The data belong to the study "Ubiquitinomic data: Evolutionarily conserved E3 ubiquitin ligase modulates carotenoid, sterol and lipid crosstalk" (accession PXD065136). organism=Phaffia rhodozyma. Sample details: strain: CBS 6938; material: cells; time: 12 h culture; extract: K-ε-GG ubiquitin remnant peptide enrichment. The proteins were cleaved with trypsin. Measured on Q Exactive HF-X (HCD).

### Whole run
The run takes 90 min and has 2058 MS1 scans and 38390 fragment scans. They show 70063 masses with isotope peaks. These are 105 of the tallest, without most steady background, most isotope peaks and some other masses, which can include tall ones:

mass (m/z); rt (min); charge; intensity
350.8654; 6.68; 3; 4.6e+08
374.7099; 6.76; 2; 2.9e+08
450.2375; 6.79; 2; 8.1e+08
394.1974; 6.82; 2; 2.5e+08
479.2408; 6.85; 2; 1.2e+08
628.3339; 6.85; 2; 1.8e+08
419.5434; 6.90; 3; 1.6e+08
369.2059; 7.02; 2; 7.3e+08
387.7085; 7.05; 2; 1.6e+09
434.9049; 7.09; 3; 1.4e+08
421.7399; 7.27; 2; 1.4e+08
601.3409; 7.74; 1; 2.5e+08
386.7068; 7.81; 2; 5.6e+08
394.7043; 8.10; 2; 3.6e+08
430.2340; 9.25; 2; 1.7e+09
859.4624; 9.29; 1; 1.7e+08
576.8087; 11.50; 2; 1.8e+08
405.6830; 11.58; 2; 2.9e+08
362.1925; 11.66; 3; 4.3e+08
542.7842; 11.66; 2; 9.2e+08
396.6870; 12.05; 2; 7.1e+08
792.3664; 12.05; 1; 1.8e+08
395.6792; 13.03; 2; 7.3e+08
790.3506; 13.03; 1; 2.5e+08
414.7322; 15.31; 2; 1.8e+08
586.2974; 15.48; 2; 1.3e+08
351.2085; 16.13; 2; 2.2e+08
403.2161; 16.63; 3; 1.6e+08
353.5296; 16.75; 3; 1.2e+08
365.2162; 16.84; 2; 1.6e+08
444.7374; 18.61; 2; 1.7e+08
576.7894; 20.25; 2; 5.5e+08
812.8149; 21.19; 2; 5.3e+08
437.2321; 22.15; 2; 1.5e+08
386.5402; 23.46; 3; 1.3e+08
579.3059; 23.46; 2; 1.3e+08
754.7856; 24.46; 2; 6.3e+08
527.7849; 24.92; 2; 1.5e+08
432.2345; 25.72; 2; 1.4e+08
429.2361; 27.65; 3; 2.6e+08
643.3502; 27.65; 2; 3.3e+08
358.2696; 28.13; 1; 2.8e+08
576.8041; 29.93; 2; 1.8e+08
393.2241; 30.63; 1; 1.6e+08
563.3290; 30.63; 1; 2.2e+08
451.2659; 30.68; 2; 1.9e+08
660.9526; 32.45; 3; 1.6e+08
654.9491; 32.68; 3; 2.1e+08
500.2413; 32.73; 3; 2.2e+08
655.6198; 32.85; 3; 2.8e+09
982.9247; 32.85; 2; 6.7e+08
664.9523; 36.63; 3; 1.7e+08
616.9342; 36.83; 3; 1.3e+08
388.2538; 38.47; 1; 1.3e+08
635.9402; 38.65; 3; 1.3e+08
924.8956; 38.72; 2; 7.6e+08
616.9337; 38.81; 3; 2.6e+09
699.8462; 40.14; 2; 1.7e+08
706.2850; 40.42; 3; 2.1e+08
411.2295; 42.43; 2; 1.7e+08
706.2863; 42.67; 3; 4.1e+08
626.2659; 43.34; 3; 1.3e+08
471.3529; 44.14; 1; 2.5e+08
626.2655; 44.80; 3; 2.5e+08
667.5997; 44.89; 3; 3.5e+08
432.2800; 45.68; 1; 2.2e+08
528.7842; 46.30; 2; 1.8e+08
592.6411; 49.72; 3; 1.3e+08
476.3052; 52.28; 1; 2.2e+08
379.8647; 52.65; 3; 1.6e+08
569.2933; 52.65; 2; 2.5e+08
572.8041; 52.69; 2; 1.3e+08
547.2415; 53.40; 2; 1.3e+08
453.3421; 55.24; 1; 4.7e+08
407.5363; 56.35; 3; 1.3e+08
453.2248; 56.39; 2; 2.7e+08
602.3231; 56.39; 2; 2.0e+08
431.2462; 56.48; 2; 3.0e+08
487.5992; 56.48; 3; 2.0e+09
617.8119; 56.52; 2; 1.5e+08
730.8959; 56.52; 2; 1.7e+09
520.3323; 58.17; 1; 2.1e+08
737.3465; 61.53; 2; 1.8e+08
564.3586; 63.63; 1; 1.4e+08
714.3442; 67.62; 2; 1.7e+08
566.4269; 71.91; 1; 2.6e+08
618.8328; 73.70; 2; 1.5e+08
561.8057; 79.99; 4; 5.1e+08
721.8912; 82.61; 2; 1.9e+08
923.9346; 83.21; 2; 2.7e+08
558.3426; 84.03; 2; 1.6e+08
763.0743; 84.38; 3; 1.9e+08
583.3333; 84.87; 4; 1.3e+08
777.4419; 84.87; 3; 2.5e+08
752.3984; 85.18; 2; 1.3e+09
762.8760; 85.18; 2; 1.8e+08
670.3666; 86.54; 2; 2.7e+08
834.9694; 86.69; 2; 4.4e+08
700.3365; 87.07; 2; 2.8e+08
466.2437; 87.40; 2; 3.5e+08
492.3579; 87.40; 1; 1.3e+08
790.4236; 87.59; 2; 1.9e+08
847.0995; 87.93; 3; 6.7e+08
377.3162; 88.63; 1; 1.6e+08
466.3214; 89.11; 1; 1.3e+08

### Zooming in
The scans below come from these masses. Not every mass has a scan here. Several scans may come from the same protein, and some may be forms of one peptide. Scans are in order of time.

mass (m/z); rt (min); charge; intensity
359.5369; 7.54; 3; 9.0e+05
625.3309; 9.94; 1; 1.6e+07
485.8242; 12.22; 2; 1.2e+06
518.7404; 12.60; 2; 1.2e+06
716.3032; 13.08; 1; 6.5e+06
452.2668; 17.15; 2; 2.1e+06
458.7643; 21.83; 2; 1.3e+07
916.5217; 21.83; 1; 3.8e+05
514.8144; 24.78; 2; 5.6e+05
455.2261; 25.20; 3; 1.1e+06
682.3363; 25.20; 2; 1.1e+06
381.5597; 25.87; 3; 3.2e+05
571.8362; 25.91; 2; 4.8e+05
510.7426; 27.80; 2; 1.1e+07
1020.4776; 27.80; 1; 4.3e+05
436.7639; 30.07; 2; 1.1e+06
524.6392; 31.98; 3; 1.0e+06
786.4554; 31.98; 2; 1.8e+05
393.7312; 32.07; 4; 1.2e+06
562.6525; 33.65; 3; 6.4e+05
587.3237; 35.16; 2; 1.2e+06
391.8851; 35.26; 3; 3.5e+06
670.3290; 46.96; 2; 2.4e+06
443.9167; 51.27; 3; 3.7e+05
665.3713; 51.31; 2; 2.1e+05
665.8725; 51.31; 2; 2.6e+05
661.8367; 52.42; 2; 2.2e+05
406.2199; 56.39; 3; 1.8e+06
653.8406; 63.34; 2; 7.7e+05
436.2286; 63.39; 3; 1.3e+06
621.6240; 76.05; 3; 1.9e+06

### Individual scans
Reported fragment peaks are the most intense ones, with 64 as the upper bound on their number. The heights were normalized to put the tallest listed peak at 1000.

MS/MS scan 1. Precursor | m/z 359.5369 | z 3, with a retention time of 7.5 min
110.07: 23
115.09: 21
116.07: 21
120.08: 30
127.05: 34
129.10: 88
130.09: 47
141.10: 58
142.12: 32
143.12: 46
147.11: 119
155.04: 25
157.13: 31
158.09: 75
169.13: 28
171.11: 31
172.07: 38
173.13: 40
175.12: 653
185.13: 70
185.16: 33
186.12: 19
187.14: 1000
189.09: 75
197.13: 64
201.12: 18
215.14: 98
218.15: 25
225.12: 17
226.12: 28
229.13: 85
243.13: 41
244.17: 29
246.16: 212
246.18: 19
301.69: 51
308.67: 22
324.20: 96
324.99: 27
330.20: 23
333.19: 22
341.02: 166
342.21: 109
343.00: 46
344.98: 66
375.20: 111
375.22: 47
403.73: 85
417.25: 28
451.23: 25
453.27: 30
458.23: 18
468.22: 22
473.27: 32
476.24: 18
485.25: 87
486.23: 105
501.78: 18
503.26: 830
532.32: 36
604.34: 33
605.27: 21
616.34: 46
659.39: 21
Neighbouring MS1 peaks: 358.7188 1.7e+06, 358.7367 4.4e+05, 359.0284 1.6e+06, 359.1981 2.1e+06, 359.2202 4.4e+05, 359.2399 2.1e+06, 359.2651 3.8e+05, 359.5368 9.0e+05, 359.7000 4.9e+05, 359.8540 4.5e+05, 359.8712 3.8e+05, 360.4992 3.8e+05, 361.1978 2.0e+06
Leading candidate: GNVFK(gg)NKR
P(correct): 0.55
Could also be: GNVFKNK(gg)R (confidence 0.45)
Positional isomers that this scan does not fully resolve.
Source protein: Ribosomal protein L19 (A0A0F7SLK1, Phaffia rhodozyma)
Assigned peaks (top candidate):
175.12 → y1
417.25 → y3
659.39 → y4
330.20 → y4(2+)
403.73 → y5(2+)
453.27 → y6(2+)
172.07 → b2
158.09 → y1-17
501.78 → y7-17(2+)
155.04 → b2-17
120.08 → imm(F)

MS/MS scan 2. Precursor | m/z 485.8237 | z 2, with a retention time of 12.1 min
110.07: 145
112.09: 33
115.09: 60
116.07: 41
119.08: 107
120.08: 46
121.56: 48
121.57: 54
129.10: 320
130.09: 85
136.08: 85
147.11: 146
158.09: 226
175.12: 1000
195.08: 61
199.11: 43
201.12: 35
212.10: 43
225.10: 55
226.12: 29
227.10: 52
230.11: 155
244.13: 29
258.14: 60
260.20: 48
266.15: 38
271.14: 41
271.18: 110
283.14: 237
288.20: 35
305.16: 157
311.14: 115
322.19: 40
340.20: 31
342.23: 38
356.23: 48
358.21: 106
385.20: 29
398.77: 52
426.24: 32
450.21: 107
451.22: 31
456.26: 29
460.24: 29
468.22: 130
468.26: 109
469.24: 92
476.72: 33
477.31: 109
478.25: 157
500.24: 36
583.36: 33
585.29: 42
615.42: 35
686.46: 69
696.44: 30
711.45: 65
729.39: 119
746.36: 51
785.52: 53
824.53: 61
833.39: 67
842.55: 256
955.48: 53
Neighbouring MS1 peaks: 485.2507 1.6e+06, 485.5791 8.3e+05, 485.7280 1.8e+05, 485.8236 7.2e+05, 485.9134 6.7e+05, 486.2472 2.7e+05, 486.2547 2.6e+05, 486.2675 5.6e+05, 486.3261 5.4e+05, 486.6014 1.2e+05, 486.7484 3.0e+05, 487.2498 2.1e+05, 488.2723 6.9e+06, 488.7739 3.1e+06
Leading candidate: KGVAK(gg)LIK
P(correct): 0.99
Source protein: Ribosomal protein L19 (A0A0F7SLK1, Phaffia rhodozyma)
Assigned peaks:
147.11 → y1
260.20 → y2
615.42 → y4
686.46 → y5
785.52 → y6
842.55 → y7
356.23 → b4
711.45 → b6
824.53 → b7
129.10 → y1-18
130.09 → y1-17
477.31 → precursor-17(2+)

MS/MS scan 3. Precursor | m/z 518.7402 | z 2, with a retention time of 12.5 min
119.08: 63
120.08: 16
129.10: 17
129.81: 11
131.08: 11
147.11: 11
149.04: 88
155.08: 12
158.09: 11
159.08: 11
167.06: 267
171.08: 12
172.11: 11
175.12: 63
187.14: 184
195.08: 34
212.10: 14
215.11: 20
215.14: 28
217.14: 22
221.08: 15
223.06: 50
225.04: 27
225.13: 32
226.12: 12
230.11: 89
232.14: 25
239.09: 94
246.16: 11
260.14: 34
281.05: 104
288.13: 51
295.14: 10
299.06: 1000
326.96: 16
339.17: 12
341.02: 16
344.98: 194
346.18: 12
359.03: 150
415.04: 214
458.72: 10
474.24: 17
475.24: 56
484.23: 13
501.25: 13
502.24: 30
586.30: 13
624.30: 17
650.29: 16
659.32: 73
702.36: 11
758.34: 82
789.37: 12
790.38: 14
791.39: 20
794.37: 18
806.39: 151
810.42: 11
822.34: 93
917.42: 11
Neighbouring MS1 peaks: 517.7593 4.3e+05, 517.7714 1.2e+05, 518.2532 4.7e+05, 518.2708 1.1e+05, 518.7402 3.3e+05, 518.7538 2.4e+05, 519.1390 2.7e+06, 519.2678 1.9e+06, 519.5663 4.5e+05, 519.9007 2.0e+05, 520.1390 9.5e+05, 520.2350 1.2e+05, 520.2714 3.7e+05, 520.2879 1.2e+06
Leading candidate: TLGDQM(ox)EAR
P(correct): 0.90
Source protein: Ribosomal protein L19 (A0A0F7SLK1, Phaffia rhodozyma)
Assigned peaks:
175.12 → y1
246.16 → y2
650.29 → y5
822.34 → y7
215.14 → b2
158.09 → y1-17
586.30 → y5-64
758.34 → y7-64
187.14 → a2

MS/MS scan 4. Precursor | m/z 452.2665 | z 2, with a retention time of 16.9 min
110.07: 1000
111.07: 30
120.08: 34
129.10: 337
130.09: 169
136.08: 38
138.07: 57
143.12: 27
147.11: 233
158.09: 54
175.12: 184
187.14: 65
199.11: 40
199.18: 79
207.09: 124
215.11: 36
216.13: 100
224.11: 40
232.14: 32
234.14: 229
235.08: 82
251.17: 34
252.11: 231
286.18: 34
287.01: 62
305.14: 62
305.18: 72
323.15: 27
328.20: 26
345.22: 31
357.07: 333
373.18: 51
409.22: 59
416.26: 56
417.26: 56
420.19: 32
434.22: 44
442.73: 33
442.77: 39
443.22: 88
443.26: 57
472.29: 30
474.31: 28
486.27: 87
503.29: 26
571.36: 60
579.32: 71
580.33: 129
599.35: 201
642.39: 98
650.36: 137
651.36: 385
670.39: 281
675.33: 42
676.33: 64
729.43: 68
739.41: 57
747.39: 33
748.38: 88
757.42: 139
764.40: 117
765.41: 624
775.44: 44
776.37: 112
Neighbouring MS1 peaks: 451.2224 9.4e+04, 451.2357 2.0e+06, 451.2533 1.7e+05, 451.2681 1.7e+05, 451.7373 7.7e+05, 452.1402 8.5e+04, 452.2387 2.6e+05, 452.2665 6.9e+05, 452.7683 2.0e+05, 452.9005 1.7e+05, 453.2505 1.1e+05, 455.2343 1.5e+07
Leading candidate: TRDLLASK
P(correct): 0.80
Source protein: Ribosomal protein L19 (A0A0F7SLK1, Phaffia rhodozyma), if the peptide is right
Assigned peaks:
147.11 → y1
234.14 → y2
305.18 → y3
373.18 → b3
486.27 → b4
599.35 → b5
670.39 → b6
757.42 → b7
129.10 → y1-18
130.09 → y1-17
216.13 → y2-18
739.41 → b7-18
571.36 → a5
642.39 → a6
729.43 → a7
443.26 → precursor-18(2+)
Likely also present: HNAYAIGR [z=2] - y1 175.12, y2 232.14, b2 252.11, b3 323.15, y3 345.22, y4 416.26, y5 579.32, y6 650.36, y7 764.40

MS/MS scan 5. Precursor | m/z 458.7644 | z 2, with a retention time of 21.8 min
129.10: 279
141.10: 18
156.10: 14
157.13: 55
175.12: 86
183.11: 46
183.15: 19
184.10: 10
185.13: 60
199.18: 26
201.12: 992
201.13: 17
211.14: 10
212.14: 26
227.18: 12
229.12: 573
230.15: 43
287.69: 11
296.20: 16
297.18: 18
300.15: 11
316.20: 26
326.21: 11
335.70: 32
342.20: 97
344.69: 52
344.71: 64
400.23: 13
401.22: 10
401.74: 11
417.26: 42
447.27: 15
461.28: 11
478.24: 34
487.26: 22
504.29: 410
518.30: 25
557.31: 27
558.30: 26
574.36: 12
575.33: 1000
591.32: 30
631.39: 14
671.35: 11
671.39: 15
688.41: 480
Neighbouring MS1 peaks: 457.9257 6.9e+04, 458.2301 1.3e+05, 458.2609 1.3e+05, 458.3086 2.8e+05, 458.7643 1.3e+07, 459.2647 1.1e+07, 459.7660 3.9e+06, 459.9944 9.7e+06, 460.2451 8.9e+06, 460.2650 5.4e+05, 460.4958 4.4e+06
Leading candidate: DLLASK(gg)R
P(correct): 0.99
Source protein: Ribosomal protein L19 (A0A0F7SLK1, Phaffia rhodozyma)
Assigned peaks:
175.12 → y1
417.26 → y2
504.29 → y3
575.33 → y4
688.41 → y5
344.71 → y5(2+)
229.12 → b2
342.20 → b3
400.23 → y2-17
487.26 → y3-17
557.31 → y4-18
558.30 → y4-17
671.39 → y5-17
335.70 → y5-18(2+)
201.12 → a2
157.13 → int(LA-28)
185.13 → int(LA)
199.18 → int(LL-28)
227.18 → int(LL)
401.22 → int(ASK(gg))

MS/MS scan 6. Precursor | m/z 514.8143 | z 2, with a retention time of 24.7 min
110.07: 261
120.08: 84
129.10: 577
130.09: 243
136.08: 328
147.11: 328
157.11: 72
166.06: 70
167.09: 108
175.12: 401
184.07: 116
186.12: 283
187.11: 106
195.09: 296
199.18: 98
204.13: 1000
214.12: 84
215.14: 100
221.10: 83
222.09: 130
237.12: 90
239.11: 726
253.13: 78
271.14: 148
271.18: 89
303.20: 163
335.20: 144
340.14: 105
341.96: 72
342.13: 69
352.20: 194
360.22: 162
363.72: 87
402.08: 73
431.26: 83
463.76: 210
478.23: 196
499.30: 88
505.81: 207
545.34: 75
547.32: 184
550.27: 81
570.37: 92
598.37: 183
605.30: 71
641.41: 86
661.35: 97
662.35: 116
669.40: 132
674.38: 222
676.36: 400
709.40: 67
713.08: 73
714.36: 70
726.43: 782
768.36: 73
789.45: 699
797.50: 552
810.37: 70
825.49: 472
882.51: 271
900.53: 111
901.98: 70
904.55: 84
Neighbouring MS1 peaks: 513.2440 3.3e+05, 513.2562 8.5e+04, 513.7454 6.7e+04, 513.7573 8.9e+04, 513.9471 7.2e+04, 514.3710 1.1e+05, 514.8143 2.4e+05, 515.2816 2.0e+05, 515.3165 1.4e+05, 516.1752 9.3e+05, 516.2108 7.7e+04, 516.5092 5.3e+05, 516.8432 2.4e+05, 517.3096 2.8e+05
Leading candidate: RLAASVAGVGK
P(correct): 0.99
Source protein: Ribosomal protein L19 (A0A0F7SLK1, Phaffia rhodozyma)
Assigned peaks:
147.11 → y1
204.13 → y2
303.20 → y3
360.22 → y4
431.26 → y5
499.30 → b5
598.37 → b6
669.40 → b7
335.20 → b7(2+)
726.43 → b8
363.72 → b8(2+)
825.49 → b9
882.51 → b10
129.10 → y1-18
130.09 → y1-17
186.12 → y2-18
187.11 → y2-17
709.40 → b8-17
570.37 → a6
641.41 → a7
797.50 → a9
505.81 → precursor-18(2+)
214.12 → int(GVG)

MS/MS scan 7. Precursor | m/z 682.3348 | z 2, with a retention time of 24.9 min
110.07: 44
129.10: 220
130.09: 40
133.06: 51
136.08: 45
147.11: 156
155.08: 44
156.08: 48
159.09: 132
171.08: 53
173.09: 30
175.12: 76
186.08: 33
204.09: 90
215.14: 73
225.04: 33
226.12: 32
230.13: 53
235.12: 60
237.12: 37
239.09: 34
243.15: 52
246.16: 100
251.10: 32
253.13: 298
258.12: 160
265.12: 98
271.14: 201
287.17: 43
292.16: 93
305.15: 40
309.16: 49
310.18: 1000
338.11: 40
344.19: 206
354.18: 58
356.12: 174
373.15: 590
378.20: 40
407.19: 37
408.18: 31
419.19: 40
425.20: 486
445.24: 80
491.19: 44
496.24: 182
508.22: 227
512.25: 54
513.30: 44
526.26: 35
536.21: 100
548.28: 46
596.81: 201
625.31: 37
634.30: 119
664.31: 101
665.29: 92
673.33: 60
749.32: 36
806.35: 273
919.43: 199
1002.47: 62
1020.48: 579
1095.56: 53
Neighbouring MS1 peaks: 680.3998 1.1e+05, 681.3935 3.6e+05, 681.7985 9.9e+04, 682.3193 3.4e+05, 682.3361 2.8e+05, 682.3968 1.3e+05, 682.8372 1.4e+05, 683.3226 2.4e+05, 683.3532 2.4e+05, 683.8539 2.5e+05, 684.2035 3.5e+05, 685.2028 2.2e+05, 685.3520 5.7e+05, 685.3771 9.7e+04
Leading candidate: TK(gg)TLGDQMEAR
P(correct): 0.99
Source protein: Ribosomal protein L19 (A0A0F7SLK1, Phaffia rhodozyma)
Assigned peaks:
175.12 → y1
246.16 → y2
634.30 → y5
749.32 → y6
806.35 → y7
919.43 → y8
1020.48 → y9
344.19 → b2
445.24 → b3
1002.47 → y9-18
673.33 → precursor-18(2+)

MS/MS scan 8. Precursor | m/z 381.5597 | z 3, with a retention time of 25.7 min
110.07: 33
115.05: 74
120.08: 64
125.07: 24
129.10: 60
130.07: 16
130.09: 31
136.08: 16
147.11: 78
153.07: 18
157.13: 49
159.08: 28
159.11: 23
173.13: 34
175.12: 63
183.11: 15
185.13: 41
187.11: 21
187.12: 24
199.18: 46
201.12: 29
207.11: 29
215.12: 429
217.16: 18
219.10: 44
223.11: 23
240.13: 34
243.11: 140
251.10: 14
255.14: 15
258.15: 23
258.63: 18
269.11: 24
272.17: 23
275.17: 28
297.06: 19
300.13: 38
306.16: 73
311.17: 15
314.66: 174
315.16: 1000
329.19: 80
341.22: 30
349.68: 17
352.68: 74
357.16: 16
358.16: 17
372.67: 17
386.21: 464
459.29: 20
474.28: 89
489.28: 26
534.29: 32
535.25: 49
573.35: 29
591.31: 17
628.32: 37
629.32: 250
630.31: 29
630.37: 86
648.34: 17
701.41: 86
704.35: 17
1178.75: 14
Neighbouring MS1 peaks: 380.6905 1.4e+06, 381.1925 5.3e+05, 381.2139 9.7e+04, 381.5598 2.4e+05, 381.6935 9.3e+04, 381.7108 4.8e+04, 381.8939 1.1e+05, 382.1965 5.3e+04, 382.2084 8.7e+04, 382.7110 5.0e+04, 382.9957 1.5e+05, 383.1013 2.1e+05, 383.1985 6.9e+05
Leading candidate: LAASVAGVGK(gg)R
P(correct): 0.90
Source protein: Ribosomal protein L19 (A0A0F7SLK1, Phaffia rhodozyma)
Assigned peaks:
175.12 → y1
474.28 → y3
573.35 → y4
630.37 → y5
701.41 → y6
185.13 → b2
157.13 → a2

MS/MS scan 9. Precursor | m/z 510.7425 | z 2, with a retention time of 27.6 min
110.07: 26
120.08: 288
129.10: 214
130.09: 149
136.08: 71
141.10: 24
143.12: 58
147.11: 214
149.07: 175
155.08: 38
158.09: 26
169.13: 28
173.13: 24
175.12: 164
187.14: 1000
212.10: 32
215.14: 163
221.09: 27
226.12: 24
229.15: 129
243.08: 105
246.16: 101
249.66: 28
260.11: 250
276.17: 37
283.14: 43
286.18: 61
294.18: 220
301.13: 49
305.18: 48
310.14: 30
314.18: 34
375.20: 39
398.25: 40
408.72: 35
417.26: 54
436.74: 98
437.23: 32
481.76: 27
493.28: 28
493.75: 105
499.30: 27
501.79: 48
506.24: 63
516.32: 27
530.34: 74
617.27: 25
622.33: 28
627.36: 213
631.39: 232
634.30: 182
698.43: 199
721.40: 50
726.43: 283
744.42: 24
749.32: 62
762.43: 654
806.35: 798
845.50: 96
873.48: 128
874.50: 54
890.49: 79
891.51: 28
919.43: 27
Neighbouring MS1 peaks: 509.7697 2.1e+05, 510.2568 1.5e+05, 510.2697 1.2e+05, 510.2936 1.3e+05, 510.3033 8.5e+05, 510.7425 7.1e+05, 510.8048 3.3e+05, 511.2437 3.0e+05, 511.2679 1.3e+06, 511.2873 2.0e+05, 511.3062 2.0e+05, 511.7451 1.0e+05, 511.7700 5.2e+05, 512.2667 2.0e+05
Compared with scan 3, this peptide measures about 16.00 Da lighter. Recurring here: scan 3's b2, y1 and y2. Moved by the same mass: scan 3's y5 to 634.30, y7 to 806.35.
Leading candidate: TLGDQMEAR
P(correct): 0.99
Source protein: Ribosomal protein L19 (A0A0F7SLK1, Phaffia rhodozyma)
Assigned peaks:
175.12 → y1
246.16 → y2
375.20 → y3
506.24 → y4
634.30 → y5
749.32 → y6
806.35 → y7
919.43 → y8
215.14 → b2
158.09 → y1-17
617.27 → y5-17
187.14 → a2
Likely also present: RLQTQVFK [z=2] - y1 147.11, y2 294.18, b3 398.25, b4 499.30, b5 627.36, b6 726.43

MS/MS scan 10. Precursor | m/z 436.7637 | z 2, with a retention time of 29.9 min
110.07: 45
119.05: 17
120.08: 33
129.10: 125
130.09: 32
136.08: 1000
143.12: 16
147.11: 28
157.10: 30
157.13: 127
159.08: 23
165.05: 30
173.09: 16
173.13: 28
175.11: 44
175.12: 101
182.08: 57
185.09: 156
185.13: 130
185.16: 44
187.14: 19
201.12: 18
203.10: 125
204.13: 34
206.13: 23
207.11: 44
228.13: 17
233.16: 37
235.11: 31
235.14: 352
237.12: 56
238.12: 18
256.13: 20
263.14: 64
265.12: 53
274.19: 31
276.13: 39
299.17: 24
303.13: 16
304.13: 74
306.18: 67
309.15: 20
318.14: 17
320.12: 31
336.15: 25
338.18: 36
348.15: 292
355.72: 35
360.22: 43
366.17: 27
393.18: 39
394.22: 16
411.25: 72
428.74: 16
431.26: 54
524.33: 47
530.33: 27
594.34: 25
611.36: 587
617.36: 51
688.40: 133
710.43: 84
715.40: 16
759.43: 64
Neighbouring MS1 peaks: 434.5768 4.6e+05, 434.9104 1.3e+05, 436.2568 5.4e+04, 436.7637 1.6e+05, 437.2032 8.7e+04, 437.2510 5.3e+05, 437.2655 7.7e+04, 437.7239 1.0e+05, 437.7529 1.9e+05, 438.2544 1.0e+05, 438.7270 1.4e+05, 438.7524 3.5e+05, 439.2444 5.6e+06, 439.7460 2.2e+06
Relative to scan 6, the neutral mass is about 156.10 Da lighter. The peaks in common include scan 6's y1, y2, y4 and y5.
Leading candidate: LAASVAGVGK
P(correct): 0.90
Source protein: Ribosomal protein L19 (A0A0F7SLK1, Phaffia rhodozyma)
Assigned peaks:
147.11 → y1
204.13 → y2
360.22 → y4
431.26 → y5
530.33 → y6
617.36 → y7
688.40 → y8
759.43 → y9
185.13 → b2
129.10 → y1-18
130.09 → y1-17
157.13 → a2
Likely also present: YVSLHVR [z=2] - y1 175.12, b2 263.14, y2 274.19, y3 411.25, y4 524.33, y5 611.36, y6 710.43

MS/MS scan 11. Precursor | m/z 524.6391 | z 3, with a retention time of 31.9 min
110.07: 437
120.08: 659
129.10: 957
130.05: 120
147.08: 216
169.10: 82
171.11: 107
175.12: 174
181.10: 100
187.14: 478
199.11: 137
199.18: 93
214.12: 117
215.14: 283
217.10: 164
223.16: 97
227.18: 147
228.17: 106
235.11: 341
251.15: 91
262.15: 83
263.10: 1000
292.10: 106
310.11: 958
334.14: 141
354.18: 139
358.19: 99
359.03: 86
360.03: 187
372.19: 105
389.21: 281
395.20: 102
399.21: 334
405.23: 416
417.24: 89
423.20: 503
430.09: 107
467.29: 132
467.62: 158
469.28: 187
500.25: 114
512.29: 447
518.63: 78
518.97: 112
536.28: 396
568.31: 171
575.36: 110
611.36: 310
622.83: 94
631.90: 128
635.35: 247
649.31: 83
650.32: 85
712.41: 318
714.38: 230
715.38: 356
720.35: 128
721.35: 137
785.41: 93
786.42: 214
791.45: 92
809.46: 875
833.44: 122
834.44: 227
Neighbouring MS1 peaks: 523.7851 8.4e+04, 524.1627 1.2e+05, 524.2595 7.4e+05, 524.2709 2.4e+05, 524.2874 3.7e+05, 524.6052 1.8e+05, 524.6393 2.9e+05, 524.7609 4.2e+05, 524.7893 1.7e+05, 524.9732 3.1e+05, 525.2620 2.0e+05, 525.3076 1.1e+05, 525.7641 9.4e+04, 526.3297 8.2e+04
Leading candidate: DGHIIVKPTVIHSR
P(correct): 0.99
Source protein: Ribosomal protein L19 (A0A0F7SLK1, Phaffia rhodozyma)
Assigned peaks:
175.12 → y1
262.15 → y2
399.21 → y3
512.29 → y4
611.36 → y5
712.41 → y6
809.46 → y7
405.23 → y7(2+)
469.28 → y8(2+)
575.36 → y10(2+)
631.90 → y11(2+)
467.29 → y12(3+)
310.11 → b3
423.20 → b4
536.28 → b5
635.35 → b6
791.45 → y7-18
292.10 → b3-18
395.20 → a4
518.63 → precursor-18(3+)
518.97 → precursor-17(3+)
171.11 → int(PT-28)
181.10 → int(PT-18)
199.11 → int(PT)
199.18 → int(II-28)
223.16 → int(HI-28)
227.18 → int(II)
228.17 → int(VK)
251.15 → int(HI)
110.07 → imm(H)
467.62 → y12(3+) iso1

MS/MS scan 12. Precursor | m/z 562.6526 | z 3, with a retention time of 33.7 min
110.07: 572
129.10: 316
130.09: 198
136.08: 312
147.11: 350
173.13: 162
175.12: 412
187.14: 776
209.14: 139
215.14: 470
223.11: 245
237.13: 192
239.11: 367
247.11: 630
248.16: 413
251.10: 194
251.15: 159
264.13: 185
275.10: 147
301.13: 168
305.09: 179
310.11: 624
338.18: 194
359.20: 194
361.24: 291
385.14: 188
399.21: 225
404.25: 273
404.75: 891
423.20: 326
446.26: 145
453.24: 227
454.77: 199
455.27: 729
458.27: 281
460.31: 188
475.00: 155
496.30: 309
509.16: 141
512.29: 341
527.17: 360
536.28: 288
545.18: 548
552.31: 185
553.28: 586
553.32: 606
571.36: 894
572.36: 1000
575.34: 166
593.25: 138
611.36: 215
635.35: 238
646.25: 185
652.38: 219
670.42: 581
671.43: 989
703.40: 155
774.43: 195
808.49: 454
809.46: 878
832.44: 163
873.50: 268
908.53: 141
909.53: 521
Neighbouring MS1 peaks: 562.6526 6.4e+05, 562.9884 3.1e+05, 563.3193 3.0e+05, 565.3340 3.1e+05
Against scan 11, the neutral mass is about 114.04 Da heavier. Recurring here: scan 11's b4, b5, b6, y1, y3, y4, y5 and y7.
Leading candidate: DGHIIVK(gg)PTVIHSR
P(correct): 0.99
Source protein: Ribosomal protein L19 (A0A0F7SLK1, Phaffia rhodozyma)
Assigned peaks:
175.12 → y1
399.21 → y3
512.29 → y4
611.36 → y5
809.46 → y7
310.11 → b3
423.20 → b4
536.28 → b5
635.35 → b6
110.07 → imm(H)
Likely also present: TLTHVIVSPR [z=2] - b2 215.14, y3 359.20, b4 453.24, y4 458.27, b5 552.31, y5 571.36, y6 670.42, y8 908.53

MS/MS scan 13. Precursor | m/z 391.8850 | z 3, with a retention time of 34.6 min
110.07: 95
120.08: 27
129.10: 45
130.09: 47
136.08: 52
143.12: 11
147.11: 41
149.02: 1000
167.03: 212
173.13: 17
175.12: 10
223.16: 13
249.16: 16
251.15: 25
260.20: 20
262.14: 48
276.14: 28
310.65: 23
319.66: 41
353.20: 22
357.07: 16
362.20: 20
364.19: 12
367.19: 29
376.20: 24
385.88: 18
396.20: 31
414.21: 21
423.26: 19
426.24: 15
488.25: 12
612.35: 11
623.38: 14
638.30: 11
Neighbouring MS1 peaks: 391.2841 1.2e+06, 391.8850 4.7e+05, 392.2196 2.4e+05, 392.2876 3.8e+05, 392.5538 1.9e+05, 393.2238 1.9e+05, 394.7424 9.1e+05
Leading candidate: HLYHSLYLK
P(correct): 0.99
Source protein: Ribosomal protein L19 (A0A0F7SLK1, Phaffia rhodozyma)
Assigned peaks:
147.11 → y1
260.20 → y2
423.26 → y3
623.38 → y5
251.15 → b2
414.21 → b3
276.14 → b4(2+)
638.30 → b5
319.66 → b5(2+)
376.20 → b6(2+)
129.10 → y1-18
130.09 → y1-17
396.20 → b3-18
310.65 → b5-18(2+)
367.19 → b6-18(2+)
223.16 → a2
385.88 → precursor-18(3+)
364.19 → int(SLY)
110.07 → imm(H)
136.08 → imm(Y)

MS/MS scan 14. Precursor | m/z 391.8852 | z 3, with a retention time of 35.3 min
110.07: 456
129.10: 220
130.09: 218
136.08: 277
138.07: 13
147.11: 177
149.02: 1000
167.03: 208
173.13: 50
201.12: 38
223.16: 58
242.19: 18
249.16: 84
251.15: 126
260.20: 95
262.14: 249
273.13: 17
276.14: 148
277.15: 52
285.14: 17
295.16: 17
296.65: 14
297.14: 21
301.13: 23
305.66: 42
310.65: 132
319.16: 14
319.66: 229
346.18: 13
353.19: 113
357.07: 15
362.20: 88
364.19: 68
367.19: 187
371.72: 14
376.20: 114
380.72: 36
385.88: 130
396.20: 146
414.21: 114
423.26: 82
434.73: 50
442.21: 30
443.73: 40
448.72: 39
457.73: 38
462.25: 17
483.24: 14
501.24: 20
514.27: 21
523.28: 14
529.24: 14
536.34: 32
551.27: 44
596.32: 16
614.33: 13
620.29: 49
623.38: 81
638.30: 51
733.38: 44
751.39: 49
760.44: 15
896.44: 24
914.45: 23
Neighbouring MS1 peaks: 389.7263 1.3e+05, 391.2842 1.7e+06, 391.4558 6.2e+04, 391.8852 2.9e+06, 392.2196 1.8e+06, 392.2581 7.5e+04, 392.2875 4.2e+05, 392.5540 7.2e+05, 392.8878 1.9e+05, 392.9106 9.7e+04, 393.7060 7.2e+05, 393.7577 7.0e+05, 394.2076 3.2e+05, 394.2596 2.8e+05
Same precursor as scan 13. Shared peaks include scan 13's b4(2+), b5, b5(2+), b6(2+), y1, y2, y3 and y5.
Leading candidate: HLYHSLYLK
P(correct): 0.99
Source protein: Ribosomal protein L19 (A0A0F7SLK1, Phaffia rhodozyma)
Assigned peaks:
147.11 → y1
260.20 → y2
423.26 → y3
536.34 → y4
623.38 → y5
760.44 → y6
380.72 → y6(2+)
462.25 → y7(2+)
251.15 → b2
414.21 → b3
551.27 → b4
276.14 → b4(2+)
638.30 → b5
319.66 → b5(2+)
751.39 → b6
376.20 → b6(2+)
914.45 → b7
457.73 → b7(2+)
514.27 → b8(2+)
129.10 → y1-18
130.09 → y1-17
242.19 → y2-18
371.72 → y6-18(2+)
396.20 → b3-18
620.29 → b5-18
310.65 → b5-18(2+)
733.38 → b6-18
367.19 → b6-18(2+)
896.44 → b7-18
448.72 → b7-18(2+)
223.16 → a2
523.28 → a4
385.88 → precursor-18(3+)
173.13 → int(SL-28)
201.12 → int(SL)
249.16 → int(LY-28)
273.13 → int(YH-28)
277.15 → int(LY)
301.13 → int(YH)
346.18 → int(SLY-18)
364.19 → int(SLY)
501.24 → int(LYHS)
110.07 → imm(H)
136.08 → imm(Y)

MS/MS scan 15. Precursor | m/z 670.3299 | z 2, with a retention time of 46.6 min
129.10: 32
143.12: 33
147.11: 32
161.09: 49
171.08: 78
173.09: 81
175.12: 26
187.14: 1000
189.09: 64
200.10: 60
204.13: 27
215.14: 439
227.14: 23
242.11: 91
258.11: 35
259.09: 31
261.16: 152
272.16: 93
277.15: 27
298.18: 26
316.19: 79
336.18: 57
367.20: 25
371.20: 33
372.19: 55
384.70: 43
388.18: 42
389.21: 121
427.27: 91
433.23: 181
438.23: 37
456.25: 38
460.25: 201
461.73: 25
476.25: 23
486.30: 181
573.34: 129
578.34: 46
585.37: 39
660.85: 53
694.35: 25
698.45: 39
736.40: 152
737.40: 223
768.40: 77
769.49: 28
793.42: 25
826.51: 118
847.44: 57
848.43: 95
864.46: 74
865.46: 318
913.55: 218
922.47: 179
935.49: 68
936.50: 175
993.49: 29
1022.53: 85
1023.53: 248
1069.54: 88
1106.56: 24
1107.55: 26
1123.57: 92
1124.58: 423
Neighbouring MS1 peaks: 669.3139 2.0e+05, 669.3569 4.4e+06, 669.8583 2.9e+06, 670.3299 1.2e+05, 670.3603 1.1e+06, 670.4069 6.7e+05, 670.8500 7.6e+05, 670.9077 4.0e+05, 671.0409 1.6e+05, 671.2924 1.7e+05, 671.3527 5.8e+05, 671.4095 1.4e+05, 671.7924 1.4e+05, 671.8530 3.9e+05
Leading candidate: SGIHAVEVEAAQE
P(correct): 0.55
Source protein: Ribosomal protein L19 (A0A0F7SLK1, Phaffia rhodozyma), if the peptide is right
Assigned peaks:
694.35 → b7
793.42 → b8
461.73 → b9(2+)
993.49 → b10
258.11 → y2-18
259.09 → y2-17
Likely also present: TLTSAQYLAQGGK [z=2] - y1 147.11, y2 204.13, b2 215.14, y3 261.16, b3 316.19, y4 389.21, y5 460.25, y6 573.34, y7 736.40, y8 864.46, y9 935.49, y10 1022.53, y11 1123.57

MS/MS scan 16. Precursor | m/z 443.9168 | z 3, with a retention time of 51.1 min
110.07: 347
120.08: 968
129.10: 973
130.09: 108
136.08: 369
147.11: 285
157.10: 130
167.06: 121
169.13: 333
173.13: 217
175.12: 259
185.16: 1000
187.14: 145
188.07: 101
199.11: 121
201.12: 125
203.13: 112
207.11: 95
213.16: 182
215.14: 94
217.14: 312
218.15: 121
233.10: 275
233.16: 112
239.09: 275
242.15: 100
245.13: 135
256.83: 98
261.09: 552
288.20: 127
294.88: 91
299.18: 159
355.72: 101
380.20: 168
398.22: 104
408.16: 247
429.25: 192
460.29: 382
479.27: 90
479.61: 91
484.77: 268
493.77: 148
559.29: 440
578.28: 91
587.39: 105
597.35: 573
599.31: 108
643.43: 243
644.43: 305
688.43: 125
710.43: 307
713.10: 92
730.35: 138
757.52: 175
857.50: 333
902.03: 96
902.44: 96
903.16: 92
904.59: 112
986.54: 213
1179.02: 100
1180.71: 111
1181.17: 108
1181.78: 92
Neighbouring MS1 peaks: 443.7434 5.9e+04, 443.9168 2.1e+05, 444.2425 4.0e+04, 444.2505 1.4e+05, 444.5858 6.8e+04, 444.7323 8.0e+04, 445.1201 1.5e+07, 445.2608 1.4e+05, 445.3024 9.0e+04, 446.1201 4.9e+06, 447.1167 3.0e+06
Leading candidate: VLMEFIHK(gg)AK
P(correct): 0.99
Source protein: Ribosomal protein L19 (A0A0F7SLK1, Phaffia rhodozyma)
Assigned peaks:
147.11 → y1
218.15 → y2
460.29 → y3
597.35 → y4
299.18 → y4(2+)
710.43 → y5
355.72 → y5(2+)
857.50 → y6
429.25 → y6(2+)
986.54 → y7
493.77 → y7(2+)
559.29 → y8(2+)
213.16 → b2
129.10 → y1-18
130.09 → y1-17
201.12 → y2-17
484.77 → y7-18(2+)
185.16 → a2
217.14 → int(LM-28)
233.10 → int(ME-28)
245.13 → int(LM)
261.09 → int(ME)
380.20 → int(HK(gg))
398.22 → int(FIH)
408.16 → int(MEF)
110.07 → imm(H)
120.08 → imm(F)

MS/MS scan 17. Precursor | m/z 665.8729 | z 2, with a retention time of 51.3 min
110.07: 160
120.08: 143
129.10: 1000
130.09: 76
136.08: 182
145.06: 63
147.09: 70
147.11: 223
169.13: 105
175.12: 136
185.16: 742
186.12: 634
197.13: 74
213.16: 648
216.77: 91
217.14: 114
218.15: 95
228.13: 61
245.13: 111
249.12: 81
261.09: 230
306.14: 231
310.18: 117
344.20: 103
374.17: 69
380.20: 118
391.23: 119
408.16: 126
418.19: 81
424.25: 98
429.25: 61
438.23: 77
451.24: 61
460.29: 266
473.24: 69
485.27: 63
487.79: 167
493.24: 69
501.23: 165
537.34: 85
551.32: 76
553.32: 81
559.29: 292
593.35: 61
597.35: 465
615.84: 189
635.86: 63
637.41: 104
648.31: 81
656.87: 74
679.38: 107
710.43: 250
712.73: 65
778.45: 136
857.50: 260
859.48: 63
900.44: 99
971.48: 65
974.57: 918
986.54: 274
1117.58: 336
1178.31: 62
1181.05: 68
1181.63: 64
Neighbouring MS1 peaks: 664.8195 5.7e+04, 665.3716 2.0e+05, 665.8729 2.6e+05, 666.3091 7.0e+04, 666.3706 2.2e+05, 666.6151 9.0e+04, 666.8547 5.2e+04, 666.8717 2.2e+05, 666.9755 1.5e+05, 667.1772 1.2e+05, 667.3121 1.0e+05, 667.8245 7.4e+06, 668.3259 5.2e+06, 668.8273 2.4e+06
Leading candidate: VLMEFIHK(gg)AK at M+1
P(correct): 0.99
Source protein: Ribosomal protein L19 (A0A0F7SLK1, Phaffia rhodozyma)
Assigned peaks:
147.11 → y1
218.15 → y2
460.29 → y3
597.35 → y4
710.43 → y5
857.50 → y6
429.25 → y6(2+)
986.54 → y7
1117.58 → y8
559.29 → y8(2+)
615.84 → y9(2+)
213.16 → b2
344.20 → b3
473.24 → b4
129.10 → y1-18
130.09 → y1-17
185.16 → a2
217.14 → int(LM-28)
245.13 → int(LM)
261.09 → int(ME)
374.17 → int(LME)
380.20 → int(HK(gg))
408.16 → int(MEF)
451.24 → int(HK(gg)A)
110.07 → imm(H)
120.08 → imm(F)

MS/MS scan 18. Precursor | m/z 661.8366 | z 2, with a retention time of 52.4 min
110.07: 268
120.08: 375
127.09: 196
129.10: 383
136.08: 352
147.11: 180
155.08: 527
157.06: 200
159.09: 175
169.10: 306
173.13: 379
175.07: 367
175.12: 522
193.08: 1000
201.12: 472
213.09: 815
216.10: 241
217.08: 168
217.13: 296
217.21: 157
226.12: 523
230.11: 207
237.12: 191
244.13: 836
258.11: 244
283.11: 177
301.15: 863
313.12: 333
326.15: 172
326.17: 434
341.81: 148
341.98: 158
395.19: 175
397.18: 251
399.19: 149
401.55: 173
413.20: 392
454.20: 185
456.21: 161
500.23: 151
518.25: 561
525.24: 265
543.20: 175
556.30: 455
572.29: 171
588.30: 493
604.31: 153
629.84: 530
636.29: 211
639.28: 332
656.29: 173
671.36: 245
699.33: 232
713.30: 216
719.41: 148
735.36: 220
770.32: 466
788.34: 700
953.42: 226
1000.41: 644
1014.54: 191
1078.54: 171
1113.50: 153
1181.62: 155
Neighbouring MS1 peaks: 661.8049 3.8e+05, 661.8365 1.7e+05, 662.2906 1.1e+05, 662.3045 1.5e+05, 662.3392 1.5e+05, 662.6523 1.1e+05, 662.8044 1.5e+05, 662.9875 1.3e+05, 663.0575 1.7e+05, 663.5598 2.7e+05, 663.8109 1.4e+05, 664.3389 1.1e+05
Leading candidate: FPTK(gg)VQWM(ox)R
P(correct): 0.90
Source protein: Ribosomal protein L19 (A0A0F7SLK1, Phaffia rhodozyma)
Assigned peaks:
175.12 → y1
636.29 → y4
735.36 → y5
1078.54 → y7
588.30 → b4
572.29 → y4-64
671.36 → y5-64
1014.54 → y7-64
217.13 → a2
629.84 → precursor-64(2+)
120.08 → imm(F)
159.09 → imm(W)

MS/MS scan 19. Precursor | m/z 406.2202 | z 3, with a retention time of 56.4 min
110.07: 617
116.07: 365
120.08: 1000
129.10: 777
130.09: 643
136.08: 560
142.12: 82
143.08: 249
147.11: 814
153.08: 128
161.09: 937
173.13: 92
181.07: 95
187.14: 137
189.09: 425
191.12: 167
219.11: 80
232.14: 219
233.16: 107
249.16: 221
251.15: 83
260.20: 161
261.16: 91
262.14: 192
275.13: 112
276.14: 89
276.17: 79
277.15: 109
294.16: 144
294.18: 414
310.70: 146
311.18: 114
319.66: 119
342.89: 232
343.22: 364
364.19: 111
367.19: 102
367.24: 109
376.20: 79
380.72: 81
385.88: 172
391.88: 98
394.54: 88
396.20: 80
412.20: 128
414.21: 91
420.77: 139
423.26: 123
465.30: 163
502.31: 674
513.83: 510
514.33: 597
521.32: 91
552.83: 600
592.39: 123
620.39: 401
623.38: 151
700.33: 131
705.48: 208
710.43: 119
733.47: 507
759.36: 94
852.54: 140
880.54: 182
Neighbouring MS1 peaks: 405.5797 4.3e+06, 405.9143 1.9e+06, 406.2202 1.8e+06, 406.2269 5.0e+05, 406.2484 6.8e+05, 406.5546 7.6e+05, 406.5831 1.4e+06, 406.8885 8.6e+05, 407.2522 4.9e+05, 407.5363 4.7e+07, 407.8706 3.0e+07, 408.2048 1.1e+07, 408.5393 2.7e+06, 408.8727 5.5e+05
Against scan 14, this peptide measures about 43.01 Da heavier. The peaks in common include that scan's y1, y2, y3, y5 and y6(2+). Shifted by that mass: that scan's b2 to 294.16.
Leading candidate: (carb)-HLYHSLYLK
P(correct): 0.60
Source protein: Ribosomal protein L19 (A0A0F7SLK1, Phaffia rhodozyma), if the peptide is right
Assigned peaks:
147.11 → y1
260.20 → y2
423.26 → y3
623.38 → y5
380.72 → y6(2+)
181.07 → b1
294.16 → b2
129.10 → y1-18
130.09 → y1-17
153.08 → a1
364.19 → int(SLY)
414.21 → int(LYH)
110.07 → imm(H)
136.08 → imm(Y)

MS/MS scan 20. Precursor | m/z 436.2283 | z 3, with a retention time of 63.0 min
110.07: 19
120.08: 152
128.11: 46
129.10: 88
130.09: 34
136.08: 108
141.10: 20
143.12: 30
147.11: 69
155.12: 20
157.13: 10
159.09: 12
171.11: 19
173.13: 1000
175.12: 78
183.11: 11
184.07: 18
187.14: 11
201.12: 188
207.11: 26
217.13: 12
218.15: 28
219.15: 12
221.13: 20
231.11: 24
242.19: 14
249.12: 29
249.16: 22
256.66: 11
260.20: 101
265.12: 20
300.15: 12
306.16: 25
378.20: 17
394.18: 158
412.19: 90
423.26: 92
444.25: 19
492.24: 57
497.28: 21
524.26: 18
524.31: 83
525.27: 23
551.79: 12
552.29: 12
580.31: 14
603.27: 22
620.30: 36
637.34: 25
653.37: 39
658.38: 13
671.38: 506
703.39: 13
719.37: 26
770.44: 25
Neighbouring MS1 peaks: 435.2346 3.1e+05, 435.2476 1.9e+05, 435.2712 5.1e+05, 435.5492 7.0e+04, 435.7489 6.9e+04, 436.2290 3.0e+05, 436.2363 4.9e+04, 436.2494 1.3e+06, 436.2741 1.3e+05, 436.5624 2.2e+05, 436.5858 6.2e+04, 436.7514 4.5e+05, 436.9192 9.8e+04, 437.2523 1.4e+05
Against scan 18, this peptide measures about 16.00 Da lighter. The peaks in common include that scan's y1. Shifted by that mass: scan 18's y4 to 620.30, y5 to 719.37.
Leading candidate: FPTK(gg)VQWMR
P(correct): 0.90
Source protein: Ribosomal protein L19 (A0A0F7SLK1, Phaffia rhodozyma)
Assigned peaks:
175.12 → y1
306.16 → y2
492.24 → y3
620.30 → y4
719.37 → y5
580.31 → y8(2+)
603.27 → y4-17
217.13 → a2
120.08 → imm(F)
159.09 → imm(W)
Likely also present: TVFTYLK [z=2] - y1 147.11, b2 201.12, y2 260.20, y3 423.26, y4 524.31, y5 671.38, y6 770.44

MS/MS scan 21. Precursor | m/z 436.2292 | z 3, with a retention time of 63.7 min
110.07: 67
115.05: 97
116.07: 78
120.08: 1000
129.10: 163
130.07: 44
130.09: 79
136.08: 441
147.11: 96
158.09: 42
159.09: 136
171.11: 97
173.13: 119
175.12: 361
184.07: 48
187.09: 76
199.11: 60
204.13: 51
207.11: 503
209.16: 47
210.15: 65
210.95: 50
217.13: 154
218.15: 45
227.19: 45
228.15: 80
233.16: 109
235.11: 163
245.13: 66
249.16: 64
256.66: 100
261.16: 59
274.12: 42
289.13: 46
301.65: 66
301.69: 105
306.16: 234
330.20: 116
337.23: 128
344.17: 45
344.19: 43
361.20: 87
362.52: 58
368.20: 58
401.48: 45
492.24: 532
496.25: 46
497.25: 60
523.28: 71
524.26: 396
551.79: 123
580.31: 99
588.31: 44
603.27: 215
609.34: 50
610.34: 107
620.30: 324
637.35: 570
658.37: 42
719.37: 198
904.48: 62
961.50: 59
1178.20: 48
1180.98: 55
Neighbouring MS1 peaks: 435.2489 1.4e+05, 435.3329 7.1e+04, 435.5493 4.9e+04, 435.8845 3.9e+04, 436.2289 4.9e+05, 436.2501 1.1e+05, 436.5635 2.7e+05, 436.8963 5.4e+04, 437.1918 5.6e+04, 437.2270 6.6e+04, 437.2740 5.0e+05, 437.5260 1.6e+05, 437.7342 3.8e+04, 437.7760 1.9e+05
Same precursor as scan 20. The peaks in common include that scan's y1, y2, y3, y4, y5 and y8(2+).
Leading candidate: FPTK(gg)VQWMR
P(correct): 0.99
Source protein: Ribosomal protein L19 (A0A0F7SLK1, Phaffia rhodozyma)
Assigned peaks:
175.12 → y1
306.16 → y2
492.24 → y3
620.30 → y4
719.37 → y5
961.50 → y6
580.31 → y8(2+)
245.13 → b2
588.31 → b4
344.19 → b5(2+)
158.09 → y1-17
289.13 → y2-17
603.27 → y4-17
217.13 → a2
171.11 → int(PT-28)
199.11 → int(PT)
120.08 → imm(F)
159.09 → imm(W)

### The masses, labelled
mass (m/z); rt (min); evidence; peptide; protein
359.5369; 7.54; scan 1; GNVFK(gg)NKR (site uncertain); Ribosomal protein L19 (A0A0F7SLK1)
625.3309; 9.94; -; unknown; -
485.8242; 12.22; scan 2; KGVAK(gg)LIK; Ribosomal protein L19 (A0A0F7SLK1)
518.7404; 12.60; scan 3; TLGDQM(ox)EAR; Ribosomal protein L19 (A0A0F7SLK1)
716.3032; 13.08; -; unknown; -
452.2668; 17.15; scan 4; TRDLLASK (uncertain); Ribosomal protein L19 (A0A0F7SLK1), if the peptide is right
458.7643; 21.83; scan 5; DLLASK(gg)R; Ribosomal protein L19 (A0A0F7SLK1)
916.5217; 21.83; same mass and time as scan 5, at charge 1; DLLASK(gg)R; Ribosomal protein L19 (A0A0F7SLK1)
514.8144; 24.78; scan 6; RLAASVAGVGK; Ribosomal protein L19 (A0A0F7SLK1)
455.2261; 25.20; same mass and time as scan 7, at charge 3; TK(gg)TLGDQMEAR; Ribosomal protein L19 (A0A0F7SLK1)
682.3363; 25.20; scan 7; TK(gg)TLGDQMEAR; Ribosomal protein L19 (A0A0F7SLK1)
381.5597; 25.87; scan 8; LAASVAGVGK(gg)R; Ribosomal protein L19 (A0A0F7SLK1)
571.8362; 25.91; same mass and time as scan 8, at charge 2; LAASVAGVGK(gg)R; Ribosomal protein L19 (A0A0F7SLK1)
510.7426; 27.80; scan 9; TLGDQMEAR; Ribosomal protein L19 (A0A0F7SLK1)
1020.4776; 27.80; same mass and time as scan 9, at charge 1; TLGDQMEAR; Ribosomal protein L19 (A0A0F7SLK1)
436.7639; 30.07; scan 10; LAASVAGVGK; Ribosomal protein L19 (A0A0F7SLK1)
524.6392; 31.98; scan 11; DGHIIVKPTVIHSR; Ribosomal protein L19 (A0A0F7SLK1)
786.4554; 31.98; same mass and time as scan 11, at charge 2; DGHIIVKPTVIHSR; Ribosomal protein L19 (A0A0F7SLK1)
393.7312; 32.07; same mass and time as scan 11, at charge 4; DGHIIVKPTVIHSR; Ribosomal protein L19 (A0A0F7SLK1)
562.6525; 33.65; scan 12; DGHIIVK(gg)PTVIHSR; Ribosomal protein L19 (A0A0F7SLK1)
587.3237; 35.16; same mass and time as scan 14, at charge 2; HLYHSLYLK; Ribosomal protein L19 (A0A0F7SLK1)
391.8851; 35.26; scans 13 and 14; HLYHSLYLK; Ribosomal protein L19 (A0A0F7SLK1)
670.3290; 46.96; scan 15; SGIHAVEVEAAQE (uncertain); Ribosomal protein L19 (A0A0F7SLK1), if the peptide is right
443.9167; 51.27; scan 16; VLMEFIHK(gg)AK; Ribosomal protein L19 (A0A0F7SLK1)
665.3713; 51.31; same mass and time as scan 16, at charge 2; VLMEFIHK(gg)AK; Ribosomal protein L19 (A0A0F7SLK1)
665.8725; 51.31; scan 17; VLMEFIHK(gg)AK at M+1; Ribosomal protein L19 (A0A0F7SLK1)
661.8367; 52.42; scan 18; FPTK(gg)VQWM(ox)R; Ribosomal protein L19 (A0A0F7SLK1)
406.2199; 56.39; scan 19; (carb)-HLYHSLYLK (uncertain); Ribosomal protein L19 (A0A0F7SLK1), if the peptide is right
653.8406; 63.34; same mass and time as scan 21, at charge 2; FPTK(gg)VQWMR; Ribosomal protein L19 (A0A0F7SLK1)
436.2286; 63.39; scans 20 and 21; FPTK(gg)VQWMR; Ribosomal protein L19 (A0A0F7SLK1)
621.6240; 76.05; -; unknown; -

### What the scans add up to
- Scans 1, 2, 3, 5, 6, 7, 8, 9, 10, 11, 12, 13, 14, 16, 17, 18, 20 and 21: 12 peptides of Ribosomal protein L19 (A0A0F7SLK1, Phaffia rhodozyma). These scans cover residues 12-23, 42-63, 68-74, 92-100, 121-129, 132-149 and 155-165 of its 197 residues. Scans 4, 15 and 19 may belong here too.